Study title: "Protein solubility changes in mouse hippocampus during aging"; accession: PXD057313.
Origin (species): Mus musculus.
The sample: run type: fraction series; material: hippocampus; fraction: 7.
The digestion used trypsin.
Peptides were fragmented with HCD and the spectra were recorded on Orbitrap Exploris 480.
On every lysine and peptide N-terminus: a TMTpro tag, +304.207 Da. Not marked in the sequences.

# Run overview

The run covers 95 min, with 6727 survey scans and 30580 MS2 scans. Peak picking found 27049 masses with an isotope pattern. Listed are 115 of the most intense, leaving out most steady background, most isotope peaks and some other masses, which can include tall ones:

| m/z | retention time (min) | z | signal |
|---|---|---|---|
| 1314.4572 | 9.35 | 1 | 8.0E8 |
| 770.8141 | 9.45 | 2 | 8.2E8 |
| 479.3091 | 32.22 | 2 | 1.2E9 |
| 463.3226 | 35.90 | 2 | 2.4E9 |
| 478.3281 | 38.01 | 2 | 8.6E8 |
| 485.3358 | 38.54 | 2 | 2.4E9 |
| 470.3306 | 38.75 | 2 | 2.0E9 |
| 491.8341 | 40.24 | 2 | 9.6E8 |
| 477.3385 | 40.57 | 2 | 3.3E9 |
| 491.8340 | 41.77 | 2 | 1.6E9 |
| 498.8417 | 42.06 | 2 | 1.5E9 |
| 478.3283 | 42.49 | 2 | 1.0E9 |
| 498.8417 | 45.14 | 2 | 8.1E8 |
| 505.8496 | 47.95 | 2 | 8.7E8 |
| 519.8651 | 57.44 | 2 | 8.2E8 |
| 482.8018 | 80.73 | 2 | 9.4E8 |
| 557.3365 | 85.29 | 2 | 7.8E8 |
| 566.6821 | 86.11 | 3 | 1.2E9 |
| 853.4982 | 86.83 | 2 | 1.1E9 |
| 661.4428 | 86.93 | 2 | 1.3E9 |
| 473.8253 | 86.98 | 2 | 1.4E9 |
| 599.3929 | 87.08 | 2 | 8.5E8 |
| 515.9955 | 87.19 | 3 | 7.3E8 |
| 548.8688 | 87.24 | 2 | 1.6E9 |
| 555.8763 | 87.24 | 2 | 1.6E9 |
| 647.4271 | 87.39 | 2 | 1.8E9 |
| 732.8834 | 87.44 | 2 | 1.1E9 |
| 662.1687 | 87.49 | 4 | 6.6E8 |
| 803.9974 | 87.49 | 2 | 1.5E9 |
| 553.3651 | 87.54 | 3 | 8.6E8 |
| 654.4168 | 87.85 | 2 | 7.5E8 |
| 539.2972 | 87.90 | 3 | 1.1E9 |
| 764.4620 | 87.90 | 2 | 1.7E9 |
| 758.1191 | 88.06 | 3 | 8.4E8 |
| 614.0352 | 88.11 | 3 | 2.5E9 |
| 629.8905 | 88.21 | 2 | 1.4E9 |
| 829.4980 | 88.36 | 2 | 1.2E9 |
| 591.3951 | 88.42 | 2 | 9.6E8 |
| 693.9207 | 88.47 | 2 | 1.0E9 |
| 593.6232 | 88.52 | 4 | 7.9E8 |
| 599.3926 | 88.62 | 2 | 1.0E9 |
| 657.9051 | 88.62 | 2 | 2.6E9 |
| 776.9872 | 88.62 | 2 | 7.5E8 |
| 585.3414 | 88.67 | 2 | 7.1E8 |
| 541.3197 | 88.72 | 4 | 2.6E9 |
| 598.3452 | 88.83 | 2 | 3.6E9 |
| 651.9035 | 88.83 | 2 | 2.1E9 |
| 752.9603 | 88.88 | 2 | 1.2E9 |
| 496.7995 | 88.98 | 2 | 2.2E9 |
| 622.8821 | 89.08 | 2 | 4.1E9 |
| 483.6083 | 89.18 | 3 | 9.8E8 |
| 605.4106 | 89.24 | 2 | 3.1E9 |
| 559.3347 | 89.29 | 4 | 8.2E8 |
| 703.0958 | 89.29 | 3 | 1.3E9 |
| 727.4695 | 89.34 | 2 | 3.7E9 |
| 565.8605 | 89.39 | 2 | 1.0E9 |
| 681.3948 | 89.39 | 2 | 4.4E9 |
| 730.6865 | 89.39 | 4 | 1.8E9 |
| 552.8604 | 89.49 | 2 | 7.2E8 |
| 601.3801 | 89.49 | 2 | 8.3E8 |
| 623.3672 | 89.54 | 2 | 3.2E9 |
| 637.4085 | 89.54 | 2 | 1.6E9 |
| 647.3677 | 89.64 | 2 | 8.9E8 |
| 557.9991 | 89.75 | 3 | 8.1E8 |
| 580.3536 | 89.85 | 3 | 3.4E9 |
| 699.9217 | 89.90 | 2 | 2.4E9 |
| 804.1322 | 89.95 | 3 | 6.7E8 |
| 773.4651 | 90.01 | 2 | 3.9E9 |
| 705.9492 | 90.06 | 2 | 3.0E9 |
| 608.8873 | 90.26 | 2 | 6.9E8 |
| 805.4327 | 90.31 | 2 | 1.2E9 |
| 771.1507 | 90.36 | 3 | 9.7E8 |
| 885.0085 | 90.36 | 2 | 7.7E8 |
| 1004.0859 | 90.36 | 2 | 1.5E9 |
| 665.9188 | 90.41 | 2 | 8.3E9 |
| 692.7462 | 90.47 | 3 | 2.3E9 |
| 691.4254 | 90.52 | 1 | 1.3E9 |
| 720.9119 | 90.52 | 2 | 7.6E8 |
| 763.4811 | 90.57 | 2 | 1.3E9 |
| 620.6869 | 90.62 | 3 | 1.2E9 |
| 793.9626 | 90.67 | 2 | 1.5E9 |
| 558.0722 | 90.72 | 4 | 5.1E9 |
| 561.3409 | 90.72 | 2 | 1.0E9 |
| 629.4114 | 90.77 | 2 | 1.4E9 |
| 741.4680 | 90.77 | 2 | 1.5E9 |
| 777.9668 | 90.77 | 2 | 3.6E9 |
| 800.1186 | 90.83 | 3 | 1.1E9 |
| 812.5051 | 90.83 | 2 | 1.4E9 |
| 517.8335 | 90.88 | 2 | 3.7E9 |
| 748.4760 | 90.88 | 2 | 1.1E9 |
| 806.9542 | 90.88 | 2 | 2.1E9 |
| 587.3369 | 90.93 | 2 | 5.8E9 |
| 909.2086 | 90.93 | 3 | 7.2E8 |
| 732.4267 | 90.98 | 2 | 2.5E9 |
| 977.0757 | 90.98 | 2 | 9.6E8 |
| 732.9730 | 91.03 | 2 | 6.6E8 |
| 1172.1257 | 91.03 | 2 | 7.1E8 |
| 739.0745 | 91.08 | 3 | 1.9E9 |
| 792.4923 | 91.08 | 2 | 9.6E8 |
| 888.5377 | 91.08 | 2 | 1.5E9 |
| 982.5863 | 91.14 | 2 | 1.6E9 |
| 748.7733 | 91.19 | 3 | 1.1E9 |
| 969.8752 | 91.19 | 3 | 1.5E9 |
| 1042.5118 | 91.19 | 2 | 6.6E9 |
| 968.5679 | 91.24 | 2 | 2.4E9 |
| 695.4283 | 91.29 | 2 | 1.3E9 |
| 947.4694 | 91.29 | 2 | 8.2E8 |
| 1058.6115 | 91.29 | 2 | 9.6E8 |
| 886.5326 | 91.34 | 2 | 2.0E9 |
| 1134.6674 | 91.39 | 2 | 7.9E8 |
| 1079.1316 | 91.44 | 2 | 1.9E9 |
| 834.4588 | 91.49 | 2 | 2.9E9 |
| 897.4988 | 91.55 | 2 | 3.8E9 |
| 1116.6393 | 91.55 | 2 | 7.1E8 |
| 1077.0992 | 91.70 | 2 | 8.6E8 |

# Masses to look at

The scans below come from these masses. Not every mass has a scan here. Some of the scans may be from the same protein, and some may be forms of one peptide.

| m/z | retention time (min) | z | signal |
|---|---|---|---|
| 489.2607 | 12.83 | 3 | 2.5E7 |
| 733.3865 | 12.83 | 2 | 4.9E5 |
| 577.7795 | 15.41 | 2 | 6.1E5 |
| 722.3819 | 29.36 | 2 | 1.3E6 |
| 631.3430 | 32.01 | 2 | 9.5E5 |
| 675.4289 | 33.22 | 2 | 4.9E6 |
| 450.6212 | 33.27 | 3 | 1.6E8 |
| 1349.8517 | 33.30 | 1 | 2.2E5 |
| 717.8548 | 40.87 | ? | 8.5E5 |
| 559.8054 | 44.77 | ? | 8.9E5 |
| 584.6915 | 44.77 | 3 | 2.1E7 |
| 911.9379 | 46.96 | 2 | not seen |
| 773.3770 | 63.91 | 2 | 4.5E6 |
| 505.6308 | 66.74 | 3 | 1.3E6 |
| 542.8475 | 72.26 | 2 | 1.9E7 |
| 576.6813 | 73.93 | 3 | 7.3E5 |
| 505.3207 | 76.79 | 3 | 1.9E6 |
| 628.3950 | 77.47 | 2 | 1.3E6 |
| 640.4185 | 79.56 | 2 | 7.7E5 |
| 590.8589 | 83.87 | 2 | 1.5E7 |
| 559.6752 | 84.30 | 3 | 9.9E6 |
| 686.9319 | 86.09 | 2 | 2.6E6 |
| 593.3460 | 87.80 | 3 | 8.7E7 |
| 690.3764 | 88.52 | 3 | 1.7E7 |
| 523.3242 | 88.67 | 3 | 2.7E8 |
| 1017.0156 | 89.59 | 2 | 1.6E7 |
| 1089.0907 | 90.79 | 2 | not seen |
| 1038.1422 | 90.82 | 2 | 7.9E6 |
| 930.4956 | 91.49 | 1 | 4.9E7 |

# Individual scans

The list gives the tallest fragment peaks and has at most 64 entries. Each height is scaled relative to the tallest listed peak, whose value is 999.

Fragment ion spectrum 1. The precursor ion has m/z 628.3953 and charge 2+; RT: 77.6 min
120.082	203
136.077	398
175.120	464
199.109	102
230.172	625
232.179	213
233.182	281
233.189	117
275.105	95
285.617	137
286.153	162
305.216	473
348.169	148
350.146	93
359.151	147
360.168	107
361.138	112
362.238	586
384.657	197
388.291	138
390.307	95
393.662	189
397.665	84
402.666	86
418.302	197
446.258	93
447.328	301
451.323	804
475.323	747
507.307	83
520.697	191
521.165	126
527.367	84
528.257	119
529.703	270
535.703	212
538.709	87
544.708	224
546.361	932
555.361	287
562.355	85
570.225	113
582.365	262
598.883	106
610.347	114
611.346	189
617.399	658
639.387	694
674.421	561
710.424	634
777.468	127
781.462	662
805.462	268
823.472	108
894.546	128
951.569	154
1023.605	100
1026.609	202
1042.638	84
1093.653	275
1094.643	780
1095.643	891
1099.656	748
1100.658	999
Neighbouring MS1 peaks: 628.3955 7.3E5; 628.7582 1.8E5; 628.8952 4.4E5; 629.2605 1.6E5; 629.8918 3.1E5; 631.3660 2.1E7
Best candidate: GIAAGMK
Certainty: 0.99
Source protein: Ephrin type-B receptor 1 (Ephb1, Q8CBF3) (or a close relative)
Labelled peaks: 451.32 [y1 +K], 582.37 [y2 +M], 639.39 [y3 +G], 710.42 [y4 +A], 781.46 [y5 +A], 894.55 [y6 +I], 362.24 [b1 +G], 475.32 [b2 +I], 546.36 [b3 +A], 617.40 [b4 +A], 674.42 [b5 +G], 805.46 [b6 +M], 447.33 [a2], 777.47 [a6], 305.22 [whole tag]

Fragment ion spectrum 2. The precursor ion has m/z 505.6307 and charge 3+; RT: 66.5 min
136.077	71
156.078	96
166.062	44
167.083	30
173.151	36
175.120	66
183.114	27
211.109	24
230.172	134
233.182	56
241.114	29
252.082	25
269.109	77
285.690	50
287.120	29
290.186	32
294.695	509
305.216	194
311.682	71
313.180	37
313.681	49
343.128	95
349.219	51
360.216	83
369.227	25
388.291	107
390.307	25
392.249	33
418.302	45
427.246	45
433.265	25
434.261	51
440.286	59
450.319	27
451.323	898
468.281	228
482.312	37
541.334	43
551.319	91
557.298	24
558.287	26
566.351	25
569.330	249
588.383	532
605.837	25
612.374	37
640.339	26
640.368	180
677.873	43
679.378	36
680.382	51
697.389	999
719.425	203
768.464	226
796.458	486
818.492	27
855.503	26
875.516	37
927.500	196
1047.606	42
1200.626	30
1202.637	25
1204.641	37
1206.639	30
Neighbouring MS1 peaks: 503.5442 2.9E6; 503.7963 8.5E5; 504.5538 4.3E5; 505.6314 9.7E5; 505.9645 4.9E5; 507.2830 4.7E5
Best candidate: YTAGVMHK
Certainty: 0.99
Source protein: Coiled-coil domain-containing protein 85A (Ccdc85a, Q5SP85)
Labelled peaks: 451.32 [y1 +K], 588.38 [y2 +H], 294.70 [y2^2+], 719.43 [y3 +M], 360.22 [y3^2+], 818.49 [y4 +V], 875.52 [y5 +G], 1047.61 [y7 +TA], 468.28 [b1 +Y], 569.33 [b2 +T], 640.37 [b3 +A], 697.39 [b4 +G], 796.46 [b5 +V], 927.50 [b6 +M], 551.32 [b2-H2O], 679.38 [b4-H2O], 440.29 [a1], 541.33 [a2], 612.37 [a3], 768.46 [a5], 241.11 [MH-CO internal], 269.11 [MH internal], 136.08 [imm(Y)], 305.22 [whole tag]

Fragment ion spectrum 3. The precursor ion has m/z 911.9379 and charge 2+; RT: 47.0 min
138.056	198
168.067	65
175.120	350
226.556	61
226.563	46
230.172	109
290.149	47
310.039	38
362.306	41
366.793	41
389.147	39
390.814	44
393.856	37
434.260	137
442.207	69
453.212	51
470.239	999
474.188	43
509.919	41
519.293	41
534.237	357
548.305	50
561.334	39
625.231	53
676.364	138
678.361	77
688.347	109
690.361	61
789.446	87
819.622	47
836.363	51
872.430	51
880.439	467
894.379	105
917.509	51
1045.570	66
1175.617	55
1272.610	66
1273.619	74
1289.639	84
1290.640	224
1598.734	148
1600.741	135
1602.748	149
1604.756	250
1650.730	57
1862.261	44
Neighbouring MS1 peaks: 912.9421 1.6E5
Best candidate: ENQLQQEDPM[+15.9949]DR
Certainty: 0.99
Source protein: Isoform 3 of Rab GTPase-activating protein 1-like (Rabgap1l, A6H6A9-3) (or a close relative)
Labelled peaks: 175.12 [y1 +R], 290.15 [y2 +D], 534.24 [y4 +PM[+15.9949]], 434.26 [b1 +E], 548.31 [b2 +N], 676.36 [b3 +Q], 789.45 [b4 +L], 917.51 [b5 +Q], 1045.57 [b6 +Q], 1289.64 [b8 +ED], 470.24 [y4-CH4SO], 1272.61 [b8-NH3], 1273.62 [b8-NH3 iso1]

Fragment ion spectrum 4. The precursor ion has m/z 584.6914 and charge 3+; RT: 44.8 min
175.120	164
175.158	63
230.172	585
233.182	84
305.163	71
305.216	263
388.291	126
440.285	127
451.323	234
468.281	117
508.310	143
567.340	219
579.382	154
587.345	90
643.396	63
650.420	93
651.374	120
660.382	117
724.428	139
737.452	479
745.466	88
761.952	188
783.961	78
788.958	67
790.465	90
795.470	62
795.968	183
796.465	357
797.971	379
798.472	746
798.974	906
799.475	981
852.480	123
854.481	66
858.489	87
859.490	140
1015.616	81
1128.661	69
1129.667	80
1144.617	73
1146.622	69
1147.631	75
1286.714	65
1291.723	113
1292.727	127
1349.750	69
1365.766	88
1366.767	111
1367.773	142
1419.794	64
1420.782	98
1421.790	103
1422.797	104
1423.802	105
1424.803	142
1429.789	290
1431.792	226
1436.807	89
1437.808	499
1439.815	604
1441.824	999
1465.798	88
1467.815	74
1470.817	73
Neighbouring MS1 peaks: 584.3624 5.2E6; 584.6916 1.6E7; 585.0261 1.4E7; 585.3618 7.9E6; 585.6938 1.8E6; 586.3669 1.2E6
Best candidate: YKDSAQK
Certainty: 0.90
Source protein: Sodium/potassium-transporting ATPase subunit beta-1 (Atp1b1, P14094)
Labelled peaks: 451.32 [y1 +K], 579.38 [y2 +Q], 650.42 [y3 +A], 737.45 [y4 +S], 852.48 [y5 +D], 468.28 [b1 +Y], 1015.62 [b3 +KD], 508.31 [b3^2+], 587.35 [b5^2+ +SA], 651.37 [b6^2+ +Q], 440.29 [a1], 305.22 [whole tag]

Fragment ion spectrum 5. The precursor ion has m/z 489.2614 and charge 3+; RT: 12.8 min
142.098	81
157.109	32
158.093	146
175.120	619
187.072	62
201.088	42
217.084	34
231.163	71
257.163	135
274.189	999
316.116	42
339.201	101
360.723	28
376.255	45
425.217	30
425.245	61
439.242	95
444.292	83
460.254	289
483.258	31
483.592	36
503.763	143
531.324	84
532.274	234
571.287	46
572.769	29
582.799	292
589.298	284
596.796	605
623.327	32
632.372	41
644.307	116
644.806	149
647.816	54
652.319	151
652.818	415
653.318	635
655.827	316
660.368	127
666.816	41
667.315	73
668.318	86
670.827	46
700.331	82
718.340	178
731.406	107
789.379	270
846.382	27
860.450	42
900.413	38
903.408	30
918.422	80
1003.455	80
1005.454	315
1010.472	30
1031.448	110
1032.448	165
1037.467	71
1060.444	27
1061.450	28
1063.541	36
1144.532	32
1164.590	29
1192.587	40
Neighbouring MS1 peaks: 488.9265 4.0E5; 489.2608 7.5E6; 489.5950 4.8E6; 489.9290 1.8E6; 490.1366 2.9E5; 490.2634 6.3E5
Best candidate: RSEAEEGEVR
Certainty: 0.99
Source protein: Band 4.1-like protein 1 (Epb41l1, Q9Z2H5)
Labelled peaks: 175.12 [y1 +R], 274.19 [y2 +V], 460.25 [y4 +GE], 589.30 [y5 +E], 718.34 [y6 +E], 789.38 [y7 +A], 918.42 [y8 +E], 1005.45 [y9 +S], 231.16 [b1^2+ +R], 339.20 [b3^2+ +SE], 439.24 [b5^2+ +AE], 503.76 [b6^2+ +E], 1063.54 [b7 +G], 532.27 [b7^2+], 1192.59 [b8 +E], 596.80 [b8^2+], 157.11 [y1-H2O], 158.09 [y1-NH3], 257.16 [y2-NH3], 571.29 [y5-H2O], 700.33 [y6-H2O], 900.41 [y8-H2O], 531.32 [b2-NH3], 660.37 [b3-NH3], 731.41 [b4-NH3], 860.45 [b5-NH3], 1164.59 [a8], 483.26 [precursor-H2O^3+], 187.07 [EG internal], 201.09 [EA internal], 217.08 [SE internal], 316.12 [EEG internal], 483.59 [precursor-H2O^3+ iso1]

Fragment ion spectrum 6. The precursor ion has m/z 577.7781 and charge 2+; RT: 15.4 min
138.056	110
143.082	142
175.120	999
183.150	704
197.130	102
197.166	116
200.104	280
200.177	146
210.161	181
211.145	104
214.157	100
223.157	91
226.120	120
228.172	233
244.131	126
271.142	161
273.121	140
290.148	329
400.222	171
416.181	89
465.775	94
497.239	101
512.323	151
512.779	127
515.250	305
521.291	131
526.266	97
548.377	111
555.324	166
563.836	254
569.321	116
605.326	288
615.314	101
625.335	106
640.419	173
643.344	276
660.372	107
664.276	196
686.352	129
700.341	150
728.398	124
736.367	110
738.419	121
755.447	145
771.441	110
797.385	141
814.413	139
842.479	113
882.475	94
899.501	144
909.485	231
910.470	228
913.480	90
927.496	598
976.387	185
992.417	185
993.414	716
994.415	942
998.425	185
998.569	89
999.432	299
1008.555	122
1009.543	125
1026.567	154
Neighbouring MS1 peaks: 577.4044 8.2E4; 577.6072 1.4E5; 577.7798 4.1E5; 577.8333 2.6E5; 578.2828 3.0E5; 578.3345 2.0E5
Best candidate: GENMEDR
Certainty: 0.98
Source protein: Hepatoma-derived growth factor-related protein 2 (Hdgfl2, Q3UMU9)
Labelled peaks: 175.12 [y1 +R], 290.15 [y2 +D], 664.28 [y5 +NME], 605.33 [b3 +GEN], 736.37 [b4 +M], 273.12 [y2-NH3]

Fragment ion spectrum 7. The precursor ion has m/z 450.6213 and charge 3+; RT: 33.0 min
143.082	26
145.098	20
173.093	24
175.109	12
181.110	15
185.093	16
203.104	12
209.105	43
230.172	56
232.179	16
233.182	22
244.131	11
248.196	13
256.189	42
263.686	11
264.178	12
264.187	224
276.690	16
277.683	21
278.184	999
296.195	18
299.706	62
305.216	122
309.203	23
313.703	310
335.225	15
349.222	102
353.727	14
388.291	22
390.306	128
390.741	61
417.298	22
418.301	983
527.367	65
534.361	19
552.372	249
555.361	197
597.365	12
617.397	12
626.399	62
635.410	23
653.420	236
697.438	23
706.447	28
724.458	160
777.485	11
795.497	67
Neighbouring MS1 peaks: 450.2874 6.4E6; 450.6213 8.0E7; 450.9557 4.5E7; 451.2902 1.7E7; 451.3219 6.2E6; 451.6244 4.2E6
Best candidate: LHAATTK
Certainty: 0.98
Source protein: V-type proton ATPase subunit C 1 (Atp6v1c1, Q9Z1G3)
Labelled peaks: 552.37 [y2 +TK], 276.69 [y2^2+], 653.42 [y3 +T], 724.46 [y4 +A], 795.50 [y5 +A], 418.30 [b1 +L], 555.36 [b2 +H], 278.18 [b2^2+], 626.40 [b3 +A], 313.70 [b3^2+], 697.44 [b4 +A], 349.22 [b4^2+], 534.36 [y2-H2O], 635.41 [y3-H2O], 706.45 [y4-H2O], 353.73 [y4-H2O^2+], 777.49 [y5-H2O], 390.74 [b5-H2O^2+], 390.31 [a1], 527.37 [a2], 143.08 [AA internal], 145.10 [AT-CO internal], 173.09 [AT internal], 175.11 [TT-CO internal], 181.11 [HA-CO internal], 185.09 [TT-H2O internal], 203.10 [TT internal], 209.11 [HA internal], 244.13 [AAT internal], 305.22 [whole tag]

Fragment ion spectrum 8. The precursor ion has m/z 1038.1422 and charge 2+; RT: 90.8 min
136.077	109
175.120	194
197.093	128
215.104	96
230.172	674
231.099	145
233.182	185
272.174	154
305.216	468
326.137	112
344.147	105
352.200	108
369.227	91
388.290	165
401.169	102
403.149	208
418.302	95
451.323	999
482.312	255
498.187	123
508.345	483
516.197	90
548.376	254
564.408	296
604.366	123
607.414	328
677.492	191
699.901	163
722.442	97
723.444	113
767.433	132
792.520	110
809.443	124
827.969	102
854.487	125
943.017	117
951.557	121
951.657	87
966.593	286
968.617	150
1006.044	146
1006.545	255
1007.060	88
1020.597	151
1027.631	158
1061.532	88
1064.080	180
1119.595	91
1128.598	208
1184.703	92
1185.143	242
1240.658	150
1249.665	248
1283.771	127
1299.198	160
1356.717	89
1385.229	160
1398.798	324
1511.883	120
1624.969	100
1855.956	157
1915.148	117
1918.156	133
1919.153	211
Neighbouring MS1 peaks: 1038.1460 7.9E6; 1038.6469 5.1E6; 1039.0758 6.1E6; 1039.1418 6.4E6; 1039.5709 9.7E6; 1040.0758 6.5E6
Best candidate: NKDFAVDIIK
Certainty: 0.99
Source protein: Inorganic pyrophosphatase (Ppa1, Q9D819)
Labelled peaks: 451.32 [y1 +K], 564.41 [y2 +I], 677.49 [y3 +I], 792.52 [y4 +D], 966.59 [b3 +NKD], 1184.70 [b5 +FA], 1283.77 [b6 +V], 1398.80 [b7 +D], 699.90 [b7^2+], 1511.88 [b8 +I], 1624.97 [b9 +I], 305.22 [whole tag]

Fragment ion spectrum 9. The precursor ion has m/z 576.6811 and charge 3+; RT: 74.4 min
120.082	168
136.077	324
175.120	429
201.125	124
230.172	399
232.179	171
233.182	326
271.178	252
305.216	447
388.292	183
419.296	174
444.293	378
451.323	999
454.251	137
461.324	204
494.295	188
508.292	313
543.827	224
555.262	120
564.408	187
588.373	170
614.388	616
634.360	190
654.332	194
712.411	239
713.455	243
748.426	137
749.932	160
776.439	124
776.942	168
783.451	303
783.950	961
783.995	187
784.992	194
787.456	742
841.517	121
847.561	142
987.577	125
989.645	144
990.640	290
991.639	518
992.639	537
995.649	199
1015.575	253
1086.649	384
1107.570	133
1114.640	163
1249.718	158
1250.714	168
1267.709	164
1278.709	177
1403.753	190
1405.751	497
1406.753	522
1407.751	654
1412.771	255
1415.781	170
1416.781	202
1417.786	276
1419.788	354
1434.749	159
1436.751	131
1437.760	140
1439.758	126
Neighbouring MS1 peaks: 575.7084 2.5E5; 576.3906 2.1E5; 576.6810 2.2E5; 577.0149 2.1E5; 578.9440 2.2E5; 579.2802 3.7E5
Best candidate: RPPMTQVYK
Certainty: 0.98
Source protein: Interleukin-1 receptor-associated kinase 1 (Irak1, Q62406)
Labelled peaks: 451.32 [y1 +K], 614.39 [y2 +Y], 713.46 [y3 +V], 841.52 [y4 +Q], 1267.71 [y8], 634.36 [y8^2+], 461.32 [b1 +R], 1015.58 [b6], 508.29 [b6^2+], 1114.64 [b7 +V], 271.18 [b2-NH3^2+], 987.58 [a6], 1086.65 [a7], 555.26 [PPMTQ internal], 654.33 [PPMTQV internal], 136.08 [imm(Y)], 305.22 [whole tag]

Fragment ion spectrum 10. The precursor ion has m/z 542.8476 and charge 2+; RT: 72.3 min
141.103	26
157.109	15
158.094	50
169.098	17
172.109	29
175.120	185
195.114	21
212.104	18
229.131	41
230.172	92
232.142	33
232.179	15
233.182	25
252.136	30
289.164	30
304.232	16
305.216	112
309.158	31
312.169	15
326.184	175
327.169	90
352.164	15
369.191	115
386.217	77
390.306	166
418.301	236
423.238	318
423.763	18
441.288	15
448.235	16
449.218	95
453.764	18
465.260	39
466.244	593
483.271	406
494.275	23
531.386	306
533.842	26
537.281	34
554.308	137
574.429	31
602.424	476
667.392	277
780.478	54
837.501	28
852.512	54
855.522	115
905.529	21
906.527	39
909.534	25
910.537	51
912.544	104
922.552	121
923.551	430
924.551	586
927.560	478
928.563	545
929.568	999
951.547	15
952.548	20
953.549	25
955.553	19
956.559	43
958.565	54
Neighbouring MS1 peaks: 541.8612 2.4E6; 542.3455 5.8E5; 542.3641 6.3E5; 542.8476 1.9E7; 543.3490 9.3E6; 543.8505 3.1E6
Best candidate: ILAPPGGR
Certainty: 0.99
Source protein: Dihydropyrimidinase-related protein 5 (Dpysl5, Q9EQF6)
Labelled peaks: 175.12 [y1 +R], 232.14 [y2 +G], 289.16 [y3 +G], 386.22 [y4 +P], 483.27 [y5 +P], 554.31 [y6 +A], 667.39 [y7 +L], 418.30 [b1 +I], 531.39 [b2 +L], 602.42 [b3 +A], 157.11 [y1-H2O], 158.09 [y1-NH3], 369.19 [y4-NH3], 466.24 [y5-NH3], 537.28 [y6-NH3], 390.31 [a1], 574.43 [a3], 533.84 [precursor-H2O^2+], 212.10 [PGG internal], 252.14 [PPG internal], 309.16 [PPGG internal], 305.22 [whole tag]

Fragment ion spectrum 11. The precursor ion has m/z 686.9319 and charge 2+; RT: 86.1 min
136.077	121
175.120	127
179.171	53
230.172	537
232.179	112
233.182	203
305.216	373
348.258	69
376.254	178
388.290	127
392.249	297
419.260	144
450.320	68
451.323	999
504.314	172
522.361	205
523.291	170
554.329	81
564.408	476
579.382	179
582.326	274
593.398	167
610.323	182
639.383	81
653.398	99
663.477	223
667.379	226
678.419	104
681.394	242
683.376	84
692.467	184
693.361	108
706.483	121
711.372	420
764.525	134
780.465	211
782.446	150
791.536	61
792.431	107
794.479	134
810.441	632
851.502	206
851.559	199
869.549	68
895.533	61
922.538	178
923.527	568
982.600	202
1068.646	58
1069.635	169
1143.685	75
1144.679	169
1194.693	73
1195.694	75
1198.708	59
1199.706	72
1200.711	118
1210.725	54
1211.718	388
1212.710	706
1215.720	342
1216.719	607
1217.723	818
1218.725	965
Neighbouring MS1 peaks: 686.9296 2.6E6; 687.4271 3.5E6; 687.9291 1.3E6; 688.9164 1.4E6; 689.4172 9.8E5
Best candidate: AQYLAAK
Certainty: 0.99
Source protein: CCR4-NOT transcription complex subunit 3 (Cnot3, Q8K0V4)
Labelled peaks: 451.32 [y1 +K], 522.36 [y2 +A], 593.40 [y3 +A], 706.48 [y4 +L], 869.55 [y5 +Y], 376.25 [b1 +A], 504.31 [b2 +Q], 667.38 [b3 +Y], 780.47 [b4 +L], 851.50 [b5 +A], 922.54 [b6 +A], 348.26 [a1], 639.38 [a3], 678.42 [precursor-NH3^2+], 136.08 [imm(Y)], 305.22 [whole tag]

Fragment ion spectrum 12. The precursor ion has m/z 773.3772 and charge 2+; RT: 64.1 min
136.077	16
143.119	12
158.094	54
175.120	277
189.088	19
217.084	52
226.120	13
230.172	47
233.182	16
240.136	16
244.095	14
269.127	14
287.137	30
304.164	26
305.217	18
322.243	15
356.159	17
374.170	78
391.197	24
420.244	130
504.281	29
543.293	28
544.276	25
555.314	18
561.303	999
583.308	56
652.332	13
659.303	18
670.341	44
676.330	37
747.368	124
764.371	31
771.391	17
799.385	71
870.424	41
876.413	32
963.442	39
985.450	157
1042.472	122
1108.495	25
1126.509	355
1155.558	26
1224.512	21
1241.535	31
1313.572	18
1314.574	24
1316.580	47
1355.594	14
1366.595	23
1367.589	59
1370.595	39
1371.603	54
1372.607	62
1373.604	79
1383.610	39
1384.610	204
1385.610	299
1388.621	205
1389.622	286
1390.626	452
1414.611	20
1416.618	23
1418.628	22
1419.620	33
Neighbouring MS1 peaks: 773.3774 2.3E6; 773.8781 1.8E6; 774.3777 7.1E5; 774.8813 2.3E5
Best candidate: DYSEADGLSER
Certainty: 0.99
Source protein: Band 4.1-like protein 1 (Epb41l1, Q9Z2H5)
Labelled peaks: 175.12 [y1 +R], 304.16 [y2 +E], 391.20 [y3 +S], 504.28 [y4 +L], 561.30 [y5 +G], 676.33 [y6 +D], 747.37 [y7 +A], 876.41 [y8 +E], 963.44 [y9 +S], 1126.51 [y10 +Y], 420.24 [b1 +D], 583.31 [b2 +Y], 670.34 [b3 +S], 799.39 [b4 +E], 870.42 [b5 +A], 985.45 [b6 +D], 1042.47 [b7 +G], 1155.56 [b8 +L], 158.09 [y1-NH3], 287.14 [y2-NH3], 374.17 [y3-NH3], 543.29 [y5-H2O], 544.28 [y5-NH3], 659.30 [y6-NH3], 1108.50 [y10-H2O], 652.33 [b3-H2O], 555.31 [a2], 771.39 [a4], 764.37 [precursor-H2O^2+], 189.09 [SE-CO internal], 217.08 [SE internal], 244.10 [ADG internal], 136.08 [imm(Y)], 305.22 [whole tag]

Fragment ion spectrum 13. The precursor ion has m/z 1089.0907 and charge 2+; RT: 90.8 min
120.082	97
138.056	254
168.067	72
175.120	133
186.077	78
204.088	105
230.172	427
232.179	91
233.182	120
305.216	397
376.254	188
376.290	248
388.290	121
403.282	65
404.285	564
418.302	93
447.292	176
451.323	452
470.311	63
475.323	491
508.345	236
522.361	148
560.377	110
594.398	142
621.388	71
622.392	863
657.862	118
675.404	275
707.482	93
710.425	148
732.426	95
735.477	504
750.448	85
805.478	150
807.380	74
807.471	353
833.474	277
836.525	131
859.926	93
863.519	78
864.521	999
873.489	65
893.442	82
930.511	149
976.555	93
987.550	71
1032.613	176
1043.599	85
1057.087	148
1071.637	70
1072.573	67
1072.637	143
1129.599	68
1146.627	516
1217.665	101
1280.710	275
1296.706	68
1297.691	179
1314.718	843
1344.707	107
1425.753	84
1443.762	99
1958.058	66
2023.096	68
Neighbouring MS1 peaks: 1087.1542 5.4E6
Best candidate: AALDGTPGM[+15.9949]IGYGMAK
Certainty: 0.99
Source protein: Dihydropteridine reductase (Qdpr, Q8BVI4)
Labelled peaks: 451.32 [y1 +K], 522.36 [y2 +A], 710.43 [y4 +GM], 873.49 [y5 +Y], 1043.60 [y7 +IG], 1344.71 [y10 +PGM[+15.9949]], 376.25 [b1 +A], 447.29 [b2 +A], 560.38 [b3 +L], 675.40 [b4 +D], 732.43 [b5 +G], 833.47 [b6 +T], 987.55 [b8 +PG], 1280.71 [y10-CH4SO], 805.48 [a6], 1057.09 [precursor-CH4SO^2+], 305.22 [whole tag]

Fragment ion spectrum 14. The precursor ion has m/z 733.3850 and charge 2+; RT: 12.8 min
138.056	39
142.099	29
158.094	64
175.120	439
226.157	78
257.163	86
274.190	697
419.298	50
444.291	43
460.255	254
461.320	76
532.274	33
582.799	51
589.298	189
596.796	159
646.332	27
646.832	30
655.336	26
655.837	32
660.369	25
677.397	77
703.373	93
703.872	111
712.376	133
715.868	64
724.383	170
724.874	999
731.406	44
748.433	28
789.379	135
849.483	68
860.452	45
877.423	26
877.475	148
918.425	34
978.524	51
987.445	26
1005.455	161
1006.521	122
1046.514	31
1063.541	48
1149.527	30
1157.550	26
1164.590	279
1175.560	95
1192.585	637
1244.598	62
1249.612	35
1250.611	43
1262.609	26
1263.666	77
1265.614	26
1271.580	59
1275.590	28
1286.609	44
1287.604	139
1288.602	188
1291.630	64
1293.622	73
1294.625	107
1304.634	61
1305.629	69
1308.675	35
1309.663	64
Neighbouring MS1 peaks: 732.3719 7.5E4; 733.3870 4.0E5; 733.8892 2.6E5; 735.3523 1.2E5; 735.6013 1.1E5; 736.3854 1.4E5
The same neutral mass as scan 5, in a different charge state and at about the same time. Shared peaks include that scan's b8^2+, y1, y2, y4, y5, y7, y8 and y9.
Best candidate: RSEAEEGEVR
Certainty: 0.99
Source protein: Band 4.1-like protein 1 (Epb41l1, Q9Z2H5)
Labelled peaks: 175.12 [y1 +R], 274.19 [y2 +V], 460.26 [y4 +GE], 589.30 [y5 +E], 789.38 [y7 +AE], 918.43 [y8 +E], 1005.46 [y9 +S], 461.32 [b1 +R], 677.40 [b3 +SE], 748.43 [b4 +A], 877.48 [b5 +E], 1006.52 [b6 +E], 1063.54 [b7 +G], 532.27 [b7^2+], 1192.59 [b8 +E], 596.80 [b8^2+], 646.33 [b9^2+ +V], 158.09 [y1-NH3], 257.16 [y2-NH3], 987.45 [y9-H2O], 660.37 [b3-NH3], 731.41 [b4-NH3], 860.45 [b5-NH3], 1046.51 [b7-NH3], 1175.56 [b8-NH3], 849.48 [a5], 978.52 [a6], 1164.59 [a8], 724.38 [precursor-H2O^2+], 724.87 [precursor-NH3^2+], 646.83 [b9^2+ iso1]

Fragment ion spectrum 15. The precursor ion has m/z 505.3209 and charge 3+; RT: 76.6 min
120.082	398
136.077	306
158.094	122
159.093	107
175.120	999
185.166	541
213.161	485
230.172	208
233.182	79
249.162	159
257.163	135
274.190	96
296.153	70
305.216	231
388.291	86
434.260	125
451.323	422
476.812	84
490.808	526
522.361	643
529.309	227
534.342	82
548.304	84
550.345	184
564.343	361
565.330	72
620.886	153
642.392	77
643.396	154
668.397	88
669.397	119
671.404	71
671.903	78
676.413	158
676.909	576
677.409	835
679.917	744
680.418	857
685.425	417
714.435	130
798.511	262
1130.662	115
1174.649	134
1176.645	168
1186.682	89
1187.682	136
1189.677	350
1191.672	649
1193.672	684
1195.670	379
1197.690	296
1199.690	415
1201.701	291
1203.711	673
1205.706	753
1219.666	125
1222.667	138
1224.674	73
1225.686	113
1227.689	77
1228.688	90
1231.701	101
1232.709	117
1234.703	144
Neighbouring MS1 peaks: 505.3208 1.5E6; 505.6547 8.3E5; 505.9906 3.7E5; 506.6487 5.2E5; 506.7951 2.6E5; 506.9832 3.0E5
Best candidate: ENKFIVR
Certainty: 0.99
Source protein: V-type proton ATPase subunit C 1 (Atp6v1c1, Q9Z1G3) (or a close relative)
Labelled peaks: 175.12 [y1 +R], 274.19 [y2 +V], 534.34 [y4 +FI], 434.26 [b1 +E], 548.30 [b2 +N], 490.81 [b3^2+ +K], 564.34 [b4^2+ +F], 620.89 [b5^2+ +I], 158.09 [y1-NH3], 257.16 [y2-NH3], 120.08 [imm(F)], 305.22 [whole tag]

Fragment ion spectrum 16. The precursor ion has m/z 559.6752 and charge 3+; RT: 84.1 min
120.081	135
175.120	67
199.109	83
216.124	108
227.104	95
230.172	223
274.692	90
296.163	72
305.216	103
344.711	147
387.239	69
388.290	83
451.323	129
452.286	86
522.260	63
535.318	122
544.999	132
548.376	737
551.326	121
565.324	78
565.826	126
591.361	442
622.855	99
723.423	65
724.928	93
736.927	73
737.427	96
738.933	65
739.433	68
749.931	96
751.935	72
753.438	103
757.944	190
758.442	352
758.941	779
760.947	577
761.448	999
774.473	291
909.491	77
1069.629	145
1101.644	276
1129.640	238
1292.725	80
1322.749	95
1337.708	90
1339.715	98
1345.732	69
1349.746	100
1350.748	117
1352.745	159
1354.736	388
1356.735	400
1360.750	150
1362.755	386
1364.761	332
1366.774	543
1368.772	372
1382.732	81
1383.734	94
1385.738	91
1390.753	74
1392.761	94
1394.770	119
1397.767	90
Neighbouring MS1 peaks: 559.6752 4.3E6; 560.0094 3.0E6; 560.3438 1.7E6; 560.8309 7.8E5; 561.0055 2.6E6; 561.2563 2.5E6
Best candidate: FRPPTPEPK
Certainty: 0.98
Source protein: Large ribosomal subunit protein mL45 (Mrpl45, Q9D0Q7)
Labelled peaks: 451.32 [y1 +K], 548.38 [y2 +P], 274.69 [y2^2+], 774.47 [y4 +PE], 1069.63 [y7 +PPT], 535.32 [y7^2+], 452.29 [b1 +F], 1129.64 [b7], 565.32 [b7^2+], 591.36 [b2-NH3], 344.71 [b3-NH3^2+], 1101.64 [a7], 296.16 [PPT internal], 522.26 [PPTPE internal], 120.08 [imm(F)], 305.22 [whole tag]

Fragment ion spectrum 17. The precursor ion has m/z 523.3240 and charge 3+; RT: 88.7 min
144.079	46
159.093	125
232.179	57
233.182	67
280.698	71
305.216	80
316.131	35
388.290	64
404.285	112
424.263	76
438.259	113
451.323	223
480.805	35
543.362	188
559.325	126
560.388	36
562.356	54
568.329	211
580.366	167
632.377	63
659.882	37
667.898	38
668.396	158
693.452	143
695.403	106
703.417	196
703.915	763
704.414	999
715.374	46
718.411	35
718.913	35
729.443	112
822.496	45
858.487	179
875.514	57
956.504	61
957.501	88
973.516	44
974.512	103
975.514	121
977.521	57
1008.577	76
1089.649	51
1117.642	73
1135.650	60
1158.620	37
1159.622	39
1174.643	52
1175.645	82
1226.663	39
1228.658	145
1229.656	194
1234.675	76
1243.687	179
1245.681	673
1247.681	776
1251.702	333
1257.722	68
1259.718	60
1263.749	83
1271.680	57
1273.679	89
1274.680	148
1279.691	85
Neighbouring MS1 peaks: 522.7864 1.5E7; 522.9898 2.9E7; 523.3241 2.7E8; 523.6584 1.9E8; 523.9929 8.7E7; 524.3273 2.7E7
Best candidate: VRWELEK
Certainty: 0.99
Source protein: Neurabin-1 (Ppp1r9a, H3BJD6)
Labelled peaks: 451.32 [y1 +K], 580.37 [y2 +E], 693.45 [y3 +L], 822.50 [y4 +E], 1008.58 [y5 +W], 404.29 [b1 +V], 560.39 [b2 +R], 280.70 [b2^2+], 875.51 [b4 +WE], 438.26 [b4^2+], 1117.64 [b6 +LE], 559.33 [b6^2+], 562.36 [y2-H2O], 543.36 [b2-NH3], 729.44 [b3-NH3], 858.49 [b4-NH3], 1089.65 [a6], 159.09 [imm(W)], 305.22 [whole tag]

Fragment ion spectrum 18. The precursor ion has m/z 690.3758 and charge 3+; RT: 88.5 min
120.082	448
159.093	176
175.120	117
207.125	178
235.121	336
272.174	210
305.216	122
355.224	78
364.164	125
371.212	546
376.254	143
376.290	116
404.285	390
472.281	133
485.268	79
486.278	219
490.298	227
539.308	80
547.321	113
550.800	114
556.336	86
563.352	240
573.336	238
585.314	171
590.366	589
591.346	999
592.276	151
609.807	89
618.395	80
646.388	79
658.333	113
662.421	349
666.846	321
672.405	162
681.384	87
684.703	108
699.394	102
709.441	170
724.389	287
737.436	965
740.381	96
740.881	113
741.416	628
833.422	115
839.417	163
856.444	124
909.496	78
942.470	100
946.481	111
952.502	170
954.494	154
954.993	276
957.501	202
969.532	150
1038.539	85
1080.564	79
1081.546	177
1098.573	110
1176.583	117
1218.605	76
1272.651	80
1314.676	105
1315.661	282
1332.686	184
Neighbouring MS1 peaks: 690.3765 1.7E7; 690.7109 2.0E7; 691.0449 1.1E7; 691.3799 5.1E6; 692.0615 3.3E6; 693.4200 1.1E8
Best candidate: VWFPHELDGQGARPR
Certainty: 0.99
Source protein: Microtubule-associated protein 1A (Map1a, Q9QYR6)
Labelled peaks: 175.12 [y1 +R], 272.17 [y2 +P], 556.34 [y5 +GAR], 741.42 [y7 +GQ], 371.21 [y7^2+], 856.44 [y8 +D], 969.53 [y9 +L], 485.27 [y9^2+], 1098.57 [y10 +E], 1332.69 [y12 +PH], 666.85 [y12^2+], 740.38 [y13^2+ +F], 833.42 [y14^2+ +W], 404.29 [b1 +V], 590.37 [b2 +W], 737.44 [b3 +F], 486.28 [b5^2+ +PH], 550.80 [b6^2+ +E], 539.31 [y5-NH3], 724.39 [y7-NH3], 839.42 [y8-NH3], 952.50 [y9-NH3], 1080.56 [y10-H2O], 1081.55 [y10-NH3], 1218.61 [y11-NH3], 609.81 [y11-NH3^2+], 1314.68 [y12-H2O], 1315.66 [y12-NH3], 658.33 [y12-NH3^2+], 376.29 [a1], 709.44 [a3], 684.70 [precursor-NH3^3+], 207.13 [PH-CO internal], 235.12 [PH internal], 364.16 [PHE internal], 592.28 [PHELD internal], 120.08 [imm(F)], 159.09 [imm(W)], 305.22 [whole tag], 740.88 [y13^2+ iso1]

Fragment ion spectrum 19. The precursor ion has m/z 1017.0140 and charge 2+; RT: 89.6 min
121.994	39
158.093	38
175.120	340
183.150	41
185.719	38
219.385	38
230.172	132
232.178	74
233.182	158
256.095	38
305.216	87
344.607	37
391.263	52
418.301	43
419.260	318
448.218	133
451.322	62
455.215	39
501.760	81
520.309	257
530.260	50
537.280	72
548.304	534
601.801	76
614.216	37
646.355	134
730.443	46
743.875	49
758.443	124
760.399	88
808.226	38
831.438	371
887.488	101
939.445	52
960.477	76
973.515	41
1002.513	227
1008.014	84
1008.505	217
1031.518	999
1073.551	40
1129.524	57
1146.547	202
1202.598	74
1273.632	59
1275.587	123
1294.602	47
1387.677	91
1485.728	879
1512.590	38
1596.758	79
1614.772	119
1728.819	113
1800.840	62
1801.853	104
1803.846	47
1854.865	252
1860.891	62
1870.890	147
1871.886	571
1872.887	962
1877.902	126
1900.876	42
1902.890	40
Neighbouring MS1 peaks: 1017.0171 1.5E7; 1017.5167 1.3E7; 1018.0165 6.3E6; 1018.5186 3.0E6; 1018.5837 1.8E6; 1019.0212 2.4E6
Best candidate: NEPLEDAEANVVGSER
Certainty: 0.99
Source protein: Neurabin-1 (Ppp1r9a, H3BJD6)
Labelled peaks: 175.12 [y1 +R], 448.22 [y4 +GSE], 646.36 [y6 +VV], 760.40 [y7 +N], 831.44 [y8 +A], 960.48 [y9 +E], 1031.52 [y10 +A], 1146.55 [y11 +D], 1275.59 [y12 +E], 1485.73 [y14 +PL], 1614.77 [y15 +E], 419.26 [b1 +N], 548.30 [b2 +E], 758.44 [b4 +PL], 887.49 [b5 +E], 1002.51 [b6 +D], 1073.55 [b7 +A], 1202.60 [b8 +E], 1273.63 [b9 +A], 1387.68 [b10 +N], 158.09 [y1-NH3], 530.26 [y5-NH3], 1129.52 [y11-NH3], 1596.76 [y15-H2O], 391.26 [a1], 520.31 [a2], 730.44 [a4], 1008.01 [precursor-H2O^2+], 1008.51 [precursor-NH3^2+], 455.22 [PLED internal], 305.22 [whole tag]

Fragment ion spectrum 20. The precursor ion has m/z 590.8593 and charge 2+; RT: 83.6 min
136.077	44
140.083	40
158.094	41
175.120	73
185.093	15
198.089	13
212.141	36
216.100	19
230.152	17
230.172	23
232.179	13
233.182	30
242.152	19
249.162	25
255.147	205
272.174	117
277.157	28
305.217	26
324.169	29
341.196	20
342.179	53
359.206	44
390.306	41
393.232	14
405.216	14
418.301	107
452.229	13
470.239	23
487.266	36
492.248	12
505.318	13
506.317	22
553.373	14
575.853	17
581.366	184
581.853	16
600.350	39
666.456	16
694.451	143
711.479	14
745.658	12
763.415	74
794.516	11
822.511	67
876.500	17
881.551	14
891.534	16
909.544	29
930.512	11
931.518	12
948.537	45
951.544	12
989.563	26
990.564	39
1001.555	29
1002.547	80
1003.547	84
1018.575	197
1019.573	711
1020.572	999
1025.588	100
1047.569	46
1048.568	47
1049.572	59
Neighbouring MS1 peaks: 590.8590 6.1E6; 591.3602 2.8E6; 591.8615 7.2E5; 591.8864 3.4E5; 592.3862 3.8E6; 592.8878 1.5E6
Best candidate: LYLQSPR
Certainty: 0.99
Source protein: Plakophilin-4 (Pkp4, Q68FH0)
Labelled peaks: 175.12 [y1 +R], 272.17 [y2 +P], 359.21 [y3 +S], 487.27 [y4 +Q], 600.35 [y5 +L], 763.42 [y6 +Y], 418.30 [b1 +L], 581.37 [b2 +Y], 694.45 [b3 +L], 822.51 [b4 +Q], 909.54 [b5 +S], 158.09 [y1-NH3], 255.15 [y2-NH3], 341.20 [y3-H2O], 342.18 [y3-NH3], 470.24 [y4-NH3], 891.53 [b5-H2O], 989.56 [b6-NH3], 390.31 [a1], 553.37 [a2], 666.46 [a3], 794.52 [a4], 881.55 [a5], 581.85 [precursor-H2O^2+], 405.22 [YLQ internal], 492.25 [YLQS internal], 136.08 [imm(Y)], 305.22 [whole tag]

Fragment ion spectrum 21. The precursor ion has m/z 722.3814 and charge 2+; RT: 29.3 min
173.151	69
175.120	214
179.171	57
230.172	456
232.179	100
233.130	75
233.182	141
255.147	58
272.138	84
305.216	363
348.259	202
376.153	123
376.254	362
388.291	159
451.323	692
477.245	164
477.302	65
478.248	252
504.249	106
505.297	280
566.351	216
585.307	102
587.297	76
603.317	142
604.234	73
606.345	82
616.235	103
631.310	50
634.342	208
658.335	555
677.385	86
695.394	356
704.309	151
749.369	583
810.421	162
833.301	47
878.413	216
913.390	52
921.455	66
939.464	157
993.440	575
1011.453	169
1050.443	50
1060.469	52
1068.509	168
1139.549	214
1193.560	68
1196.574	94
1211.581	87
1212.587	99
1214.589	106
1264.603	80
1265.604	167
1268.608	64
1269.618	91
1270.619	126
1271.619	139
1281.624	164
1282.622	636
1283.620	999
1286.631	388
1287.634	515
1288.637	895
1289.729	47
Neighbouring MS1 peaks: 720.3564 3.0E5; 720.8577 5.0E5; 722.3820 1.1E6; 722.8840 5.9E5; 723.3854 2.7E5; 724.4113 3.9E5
Best candidate: AEEDEDK
Certainty: 0.99
Source protein: Palmitoyltransferase ZDHHC5 (Zdhhc5, Q8VDZ4)
Labelled peaks: 451.32 [y1 +K], 566.35 [y2 +D], 695.39 [y3 +E], 810.42 [y4 +D], 939.46 [y5 +E], 1068.51 [y6 +E], 376.25 [b1 +A], 505.30 [b2 +E], 634.34 [b3 +E], 749.37 [b4 +D], 878.41 [b5 +E], 993.44 [b6 +D], 677.39 [y3-H2O], 921.46 [y5-H2O], 348.26 [a1], 477.30 [a2], 606.35 [a3], 305.22 [whole tag]

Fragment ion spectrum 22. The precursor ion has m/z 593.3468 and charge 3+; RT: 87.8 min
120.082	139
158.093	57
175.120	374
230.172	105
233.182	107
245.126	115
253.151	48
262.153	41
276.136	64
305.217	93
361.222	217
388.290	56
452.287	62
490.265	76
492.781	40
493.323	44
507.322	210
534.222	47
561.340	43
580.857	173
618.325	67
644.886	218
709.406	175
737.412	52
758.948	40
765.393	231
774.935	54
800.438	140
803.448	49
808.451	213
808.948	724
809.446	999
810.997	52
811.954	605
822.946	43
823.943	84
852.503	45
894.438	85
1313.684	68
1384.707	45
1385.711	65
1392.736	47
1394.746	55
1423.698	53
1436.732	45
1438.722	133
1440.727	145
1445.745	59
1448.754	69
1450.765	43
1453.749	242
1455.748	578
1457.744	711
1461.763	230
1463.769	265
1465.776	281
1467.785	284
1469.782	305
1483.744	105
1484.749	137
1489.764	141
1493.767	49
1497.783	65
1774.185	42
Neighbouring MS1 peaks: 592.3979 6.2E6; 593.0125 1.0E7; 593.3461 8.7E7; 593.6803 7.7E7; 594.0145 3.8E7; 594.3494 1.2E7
Best candidate: FKEFQEVSR
Certainty: 0.99
Source protein: Dystonin (Dst, Q91ZU6)
Labelled peaks: 175.12 [y1 +R], 262.15 [y2 +S], 361.22 [y3 +V], 490.27 [y4 +E], 618.33 [y5 +Q], 765.39 [y6 +F], 894.44 [y7 +E], 452.29 [b1 +F], 507.32 [b3^2+ +KE], 580.86 [b4^2+ +F], 644.89 [b5^2+ +Q], 709.41 [b6^2+ +E], 758.95 [b7^2+ +V], 158.09 [y1-NH3], 245.13 [y2-NH3], 534.22 [EFQE internal], 120.08 [imm(F)], 305.22 [whole tag]

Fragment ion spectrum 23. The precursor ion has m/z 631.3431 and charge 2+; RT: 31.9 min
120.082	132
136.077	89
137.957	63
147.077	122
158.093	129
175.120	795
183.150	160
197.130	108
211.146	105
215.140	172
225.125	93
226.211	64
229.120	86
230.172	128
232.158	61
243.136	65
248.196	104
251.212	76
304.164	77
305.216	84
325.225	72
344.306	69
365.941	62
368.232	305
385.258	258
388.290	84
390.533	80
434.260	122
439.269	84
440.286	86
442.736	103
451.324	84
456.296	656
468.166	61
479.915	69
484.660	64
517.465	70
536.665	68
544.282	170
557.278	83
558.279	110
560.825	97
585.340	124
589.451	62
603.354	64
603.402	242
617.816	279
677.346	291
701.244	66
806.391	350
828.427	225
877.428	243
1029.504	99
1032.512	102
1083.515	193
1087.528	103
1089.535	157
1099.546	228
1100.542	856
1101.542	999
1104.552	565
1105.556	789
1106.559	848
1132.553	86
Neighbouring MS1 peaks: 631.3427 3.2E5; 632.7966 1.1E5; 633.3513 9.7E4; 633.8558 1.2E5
Best candidate: ENEEAPLR
Certainty: 0.98
Source protein: Insulin-like growth factor-binding protein 6 (Igfbp6, P47880)
Labelled peaks: 175.12 [y1 +R], 385.26 [y3 +PL], 456.30 [y4 +A], 585.34 [y5 +E], 828.43 [y7 +NE], 434.26 [b1 +E], 677.35 [b3 +NE], 806.39 [b4 +E], 877.43 [b5 +A], 158.09 [y1-NH3], 368.23 [y3-NH3], 439.27 [y4-NH3], 305.22 [whole tag]

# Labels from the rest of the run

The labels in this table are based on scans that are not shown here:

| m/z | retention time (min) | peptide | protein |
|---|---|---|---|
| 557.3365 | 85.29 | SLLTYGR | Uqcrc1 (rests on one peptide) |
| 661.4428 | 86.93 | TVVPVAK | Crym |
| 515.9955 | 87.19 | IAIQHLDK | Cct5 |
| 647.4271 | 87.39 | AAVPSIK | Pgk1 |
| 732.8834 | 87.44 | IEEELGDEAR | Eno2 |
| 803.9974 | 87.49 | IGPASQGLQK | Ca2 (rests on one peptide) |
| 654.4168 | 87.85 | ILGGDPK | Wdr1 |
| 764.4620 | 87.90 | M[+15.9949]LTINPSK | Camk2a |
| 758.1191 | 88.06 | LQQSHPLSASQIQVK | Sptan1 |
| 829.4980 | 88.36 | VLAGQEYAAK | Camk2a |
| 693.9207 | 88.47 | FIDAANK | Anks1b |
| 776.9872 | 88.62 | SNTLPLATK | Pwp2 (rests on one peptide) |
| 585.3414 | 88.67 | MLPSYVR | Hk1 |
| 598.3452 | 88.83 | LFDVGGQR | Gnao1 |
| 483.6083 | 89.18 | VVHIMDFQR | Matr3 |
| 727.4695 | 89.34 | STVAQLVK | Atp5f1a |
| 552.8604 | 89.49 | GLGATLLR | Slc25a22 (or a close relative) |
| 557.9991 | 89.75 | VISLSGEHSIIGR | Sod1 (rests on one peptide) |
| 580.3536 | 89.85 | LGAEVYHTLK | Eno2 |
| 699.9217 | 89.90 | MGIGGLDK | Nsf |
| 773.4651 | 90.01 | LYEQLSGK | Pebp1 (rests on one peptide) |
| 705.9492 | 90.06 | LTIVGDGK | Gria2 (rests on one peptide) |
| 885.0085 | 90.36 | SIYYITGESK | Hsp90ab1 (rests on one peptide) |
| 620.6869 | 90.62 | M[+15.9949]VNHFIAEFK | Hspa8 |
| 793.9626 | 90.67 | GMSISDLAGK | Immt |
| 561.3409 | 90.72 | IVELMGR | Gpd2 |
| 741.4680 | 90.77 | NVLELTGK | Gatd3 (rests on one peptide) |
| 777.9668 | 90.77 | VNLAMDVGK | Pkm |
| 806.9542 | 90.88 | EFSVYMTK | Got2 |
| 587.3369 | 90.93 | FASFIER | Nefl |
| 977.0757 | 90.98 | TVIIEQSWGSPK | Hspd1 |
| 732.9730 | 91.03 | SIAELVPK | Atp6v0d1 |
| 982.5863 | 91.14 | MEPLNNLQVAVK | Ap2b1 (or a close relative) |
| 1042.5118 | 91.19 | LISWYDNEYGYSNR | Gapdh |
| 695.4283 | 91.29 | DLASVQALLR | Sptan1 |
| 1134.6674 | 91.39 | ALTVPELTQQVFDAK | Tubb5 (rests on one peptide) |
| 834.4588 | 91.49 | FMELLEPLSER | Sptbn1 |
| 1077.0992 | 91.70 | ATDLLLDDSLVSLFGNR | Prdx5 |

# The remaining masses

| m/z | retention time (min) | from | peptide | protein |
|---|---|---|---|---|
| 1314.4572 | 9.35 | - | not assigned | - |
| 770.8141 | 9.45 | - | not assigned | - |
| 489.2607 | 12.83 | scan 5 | RSEAEEGEVR | Epb41l1 |
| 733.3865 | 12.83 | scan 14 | RSEAEEGEVR | Epb41l1 |
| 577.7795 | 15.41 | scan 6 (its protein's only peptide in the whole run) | GENMEDR | Hdgfl2 (rests on one peptide) |
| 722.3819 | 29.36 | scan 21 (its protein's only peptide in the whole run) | AEEDEDK | Zdhhc5 (rests on one peptide) |
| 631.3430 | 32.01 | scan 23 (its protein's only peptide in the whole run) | ENEEAPLR | Igfbp6 (rests on one peptide) |
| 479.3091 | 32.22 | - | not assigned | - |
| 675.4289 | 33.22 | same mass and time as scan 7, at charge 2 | LHAATTK | Atp6v1c1 |
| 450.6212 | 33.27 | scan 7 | LHAATTK | Atp6v1c1 |
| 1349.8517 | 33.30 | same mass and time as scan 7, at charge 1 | LHAATTK | Atp6v1c1 |
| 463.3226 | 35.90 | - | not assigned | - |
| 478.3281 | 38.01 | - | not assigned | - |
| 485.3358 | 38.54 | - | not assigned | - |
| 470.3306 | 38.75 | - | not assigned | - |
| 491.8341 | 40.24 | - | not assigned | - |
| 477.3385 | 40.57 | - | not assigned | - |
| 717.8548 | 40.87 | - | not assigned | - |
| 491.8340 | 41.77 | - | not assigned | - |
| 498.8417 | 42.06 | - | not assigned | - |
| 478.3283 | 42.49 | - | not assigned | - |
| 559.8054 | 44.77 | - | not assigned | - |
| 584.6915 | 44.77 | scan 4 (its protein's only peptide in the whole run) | YKDSAQK | Atp1b1 (rests on one peptide) |
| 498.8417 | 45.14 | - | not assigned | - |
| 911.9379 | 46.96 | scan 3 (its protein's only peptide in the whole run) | ENQLQQEDPM[+15.9949]DR | Rabgap1l (or a close relative) (rests on one peptide) |
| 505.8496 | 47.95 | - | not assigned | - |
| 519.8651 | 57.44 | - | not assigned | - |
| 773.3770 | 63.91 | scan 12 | DYSEADGLSER | Epb41l1 |
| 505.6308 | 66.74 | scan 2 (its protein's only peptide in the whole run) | YTAGVMHK | Ccdc85a (rests on one peptide) |
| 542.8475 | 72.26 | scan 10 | ILAPPGGR | Dpysl5 |
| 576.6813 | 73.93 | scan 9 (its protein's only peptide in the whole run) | RPPMTQVYK | Irak1 (rests on one peptide) |
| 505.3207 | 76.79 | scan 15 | ENKFIVR | Atp6v1c1 (or a close relative) |
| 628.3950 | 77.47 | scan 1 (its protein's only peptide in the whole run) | GIAAGMK | Ephb1 (or a close relative) (rests on one peptide) |
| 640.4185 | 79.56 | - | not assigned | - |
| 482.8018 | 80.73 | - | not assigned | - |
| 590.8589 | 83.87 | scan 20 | LYLQSPR | Pkp4 |
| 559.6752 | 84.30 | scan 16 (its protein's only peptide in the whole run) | FRPPTPEPK | Mrpl45 (rests on one peptide) |
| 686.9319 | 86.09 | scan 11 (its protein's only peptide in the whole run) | AQYLAAK | Cnot3 (rests on one peptide) |
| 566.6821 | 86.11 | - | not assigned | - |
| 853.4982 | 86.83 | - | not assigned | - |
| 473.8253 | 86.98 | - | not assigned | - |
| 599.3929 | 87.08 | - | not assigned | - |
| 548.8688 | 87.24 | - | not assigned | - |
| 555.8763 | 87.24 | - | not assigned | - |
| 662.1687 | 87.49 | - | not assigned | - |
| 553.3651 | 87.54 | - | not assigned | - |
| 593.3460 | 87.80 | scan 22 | FKEFQEVSR | Dst |
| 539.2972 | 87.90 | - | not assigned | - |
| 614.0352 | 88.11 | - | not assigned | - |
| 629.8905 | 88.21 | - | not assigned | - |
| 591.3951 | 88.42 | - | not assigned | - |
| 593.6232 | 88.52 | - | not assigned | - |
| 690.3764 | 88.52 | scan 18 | VWFPHELDGQGARPR | Map1a |
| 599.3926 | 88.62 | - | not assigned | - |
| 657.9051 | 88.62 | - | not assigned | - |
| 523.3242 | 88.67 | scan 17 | VRWELEK | Ppp1r9a |
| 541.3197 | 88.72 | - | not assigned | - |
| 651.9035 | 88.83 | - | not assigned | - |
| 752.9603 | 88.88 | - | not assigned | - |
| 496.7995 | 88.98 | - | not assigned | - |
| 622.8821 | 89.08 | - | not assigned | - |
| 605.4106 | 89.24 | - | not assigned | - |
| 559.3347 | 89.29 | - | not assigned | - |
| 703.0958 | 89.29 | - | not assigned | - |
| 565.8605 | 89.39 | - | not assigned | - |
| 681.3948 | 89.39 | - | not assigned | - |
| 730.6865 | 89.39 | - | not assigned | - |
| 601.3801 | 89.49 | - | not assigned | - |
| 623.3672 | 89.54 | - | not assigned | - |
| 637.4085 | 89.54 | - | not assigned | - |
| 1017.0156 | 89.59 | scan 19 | NEPLEDAEANVVGSER | Ppp1r9a |
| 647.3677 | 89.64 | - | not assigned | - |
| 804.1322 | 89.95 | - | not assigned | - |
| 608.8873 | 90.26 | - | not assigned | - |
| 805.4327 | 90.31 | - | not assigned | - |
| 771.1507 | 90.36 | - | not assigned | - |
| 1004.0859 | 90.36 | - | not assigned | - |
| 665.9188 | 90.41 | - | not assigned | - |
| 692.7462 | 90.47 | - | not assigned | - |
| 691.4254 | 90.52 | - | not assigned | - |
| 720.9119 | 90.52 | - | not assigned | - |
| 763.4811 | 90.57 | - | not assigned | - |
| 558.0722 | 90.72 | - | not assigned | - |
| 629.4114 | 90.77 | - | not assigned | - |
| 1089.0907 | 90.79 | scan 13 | AALDGTPGM[+15.9949]IGYGMAK | Qdpr |
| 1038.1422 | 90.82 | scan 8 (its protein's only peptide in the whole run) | NKDFAVDIIK | Ppa1 (rests on one peptide) |
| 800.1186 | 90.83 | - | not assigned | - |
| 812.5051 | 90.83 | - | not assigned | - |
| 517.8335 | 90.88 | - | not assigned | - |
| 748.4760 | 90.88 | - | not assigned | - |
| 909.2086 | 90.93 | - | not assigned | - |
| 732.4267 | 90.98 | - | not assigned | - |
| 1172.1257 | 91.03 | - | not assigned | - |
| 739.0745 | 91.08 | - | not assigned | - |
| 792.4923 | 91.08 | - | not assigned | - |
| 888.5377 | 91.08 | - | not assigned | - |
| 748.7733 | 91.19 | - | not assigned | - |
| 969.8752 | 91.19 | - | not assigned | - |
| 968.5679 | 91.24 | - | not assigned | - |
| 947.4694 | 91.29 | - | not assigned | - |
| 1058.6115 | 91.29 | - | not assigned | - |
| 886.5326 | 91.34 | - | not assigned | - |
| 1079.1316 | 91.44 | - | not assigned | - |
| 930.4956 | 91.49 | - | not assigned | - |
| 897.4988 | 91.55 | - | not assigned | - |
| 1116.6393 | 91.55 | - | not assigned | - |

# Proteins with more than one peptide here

- Scans 5, 12 and 14: 2 peptides of Band 4.1-like protein 1 (Epb41l1, Q9Z2H5). These scans cover residues 67-77 and 465-474 of its 879 residues.
- Scans 7 and 15: 2 peptides of V-type proton ATPase subunit C 1 (Atp6v1c1, Q9Z1G3). These scans cover residues 22-28 and 243-249 of its 382 residues. 1 of the peptides could also come from a close relative.
- Scans 17 and 19: 2 peptides of Neurabin-1 (Ppp1r9a, H3BJD6). These scans cover residues 342-357 and 710-716 of its 1292 residues.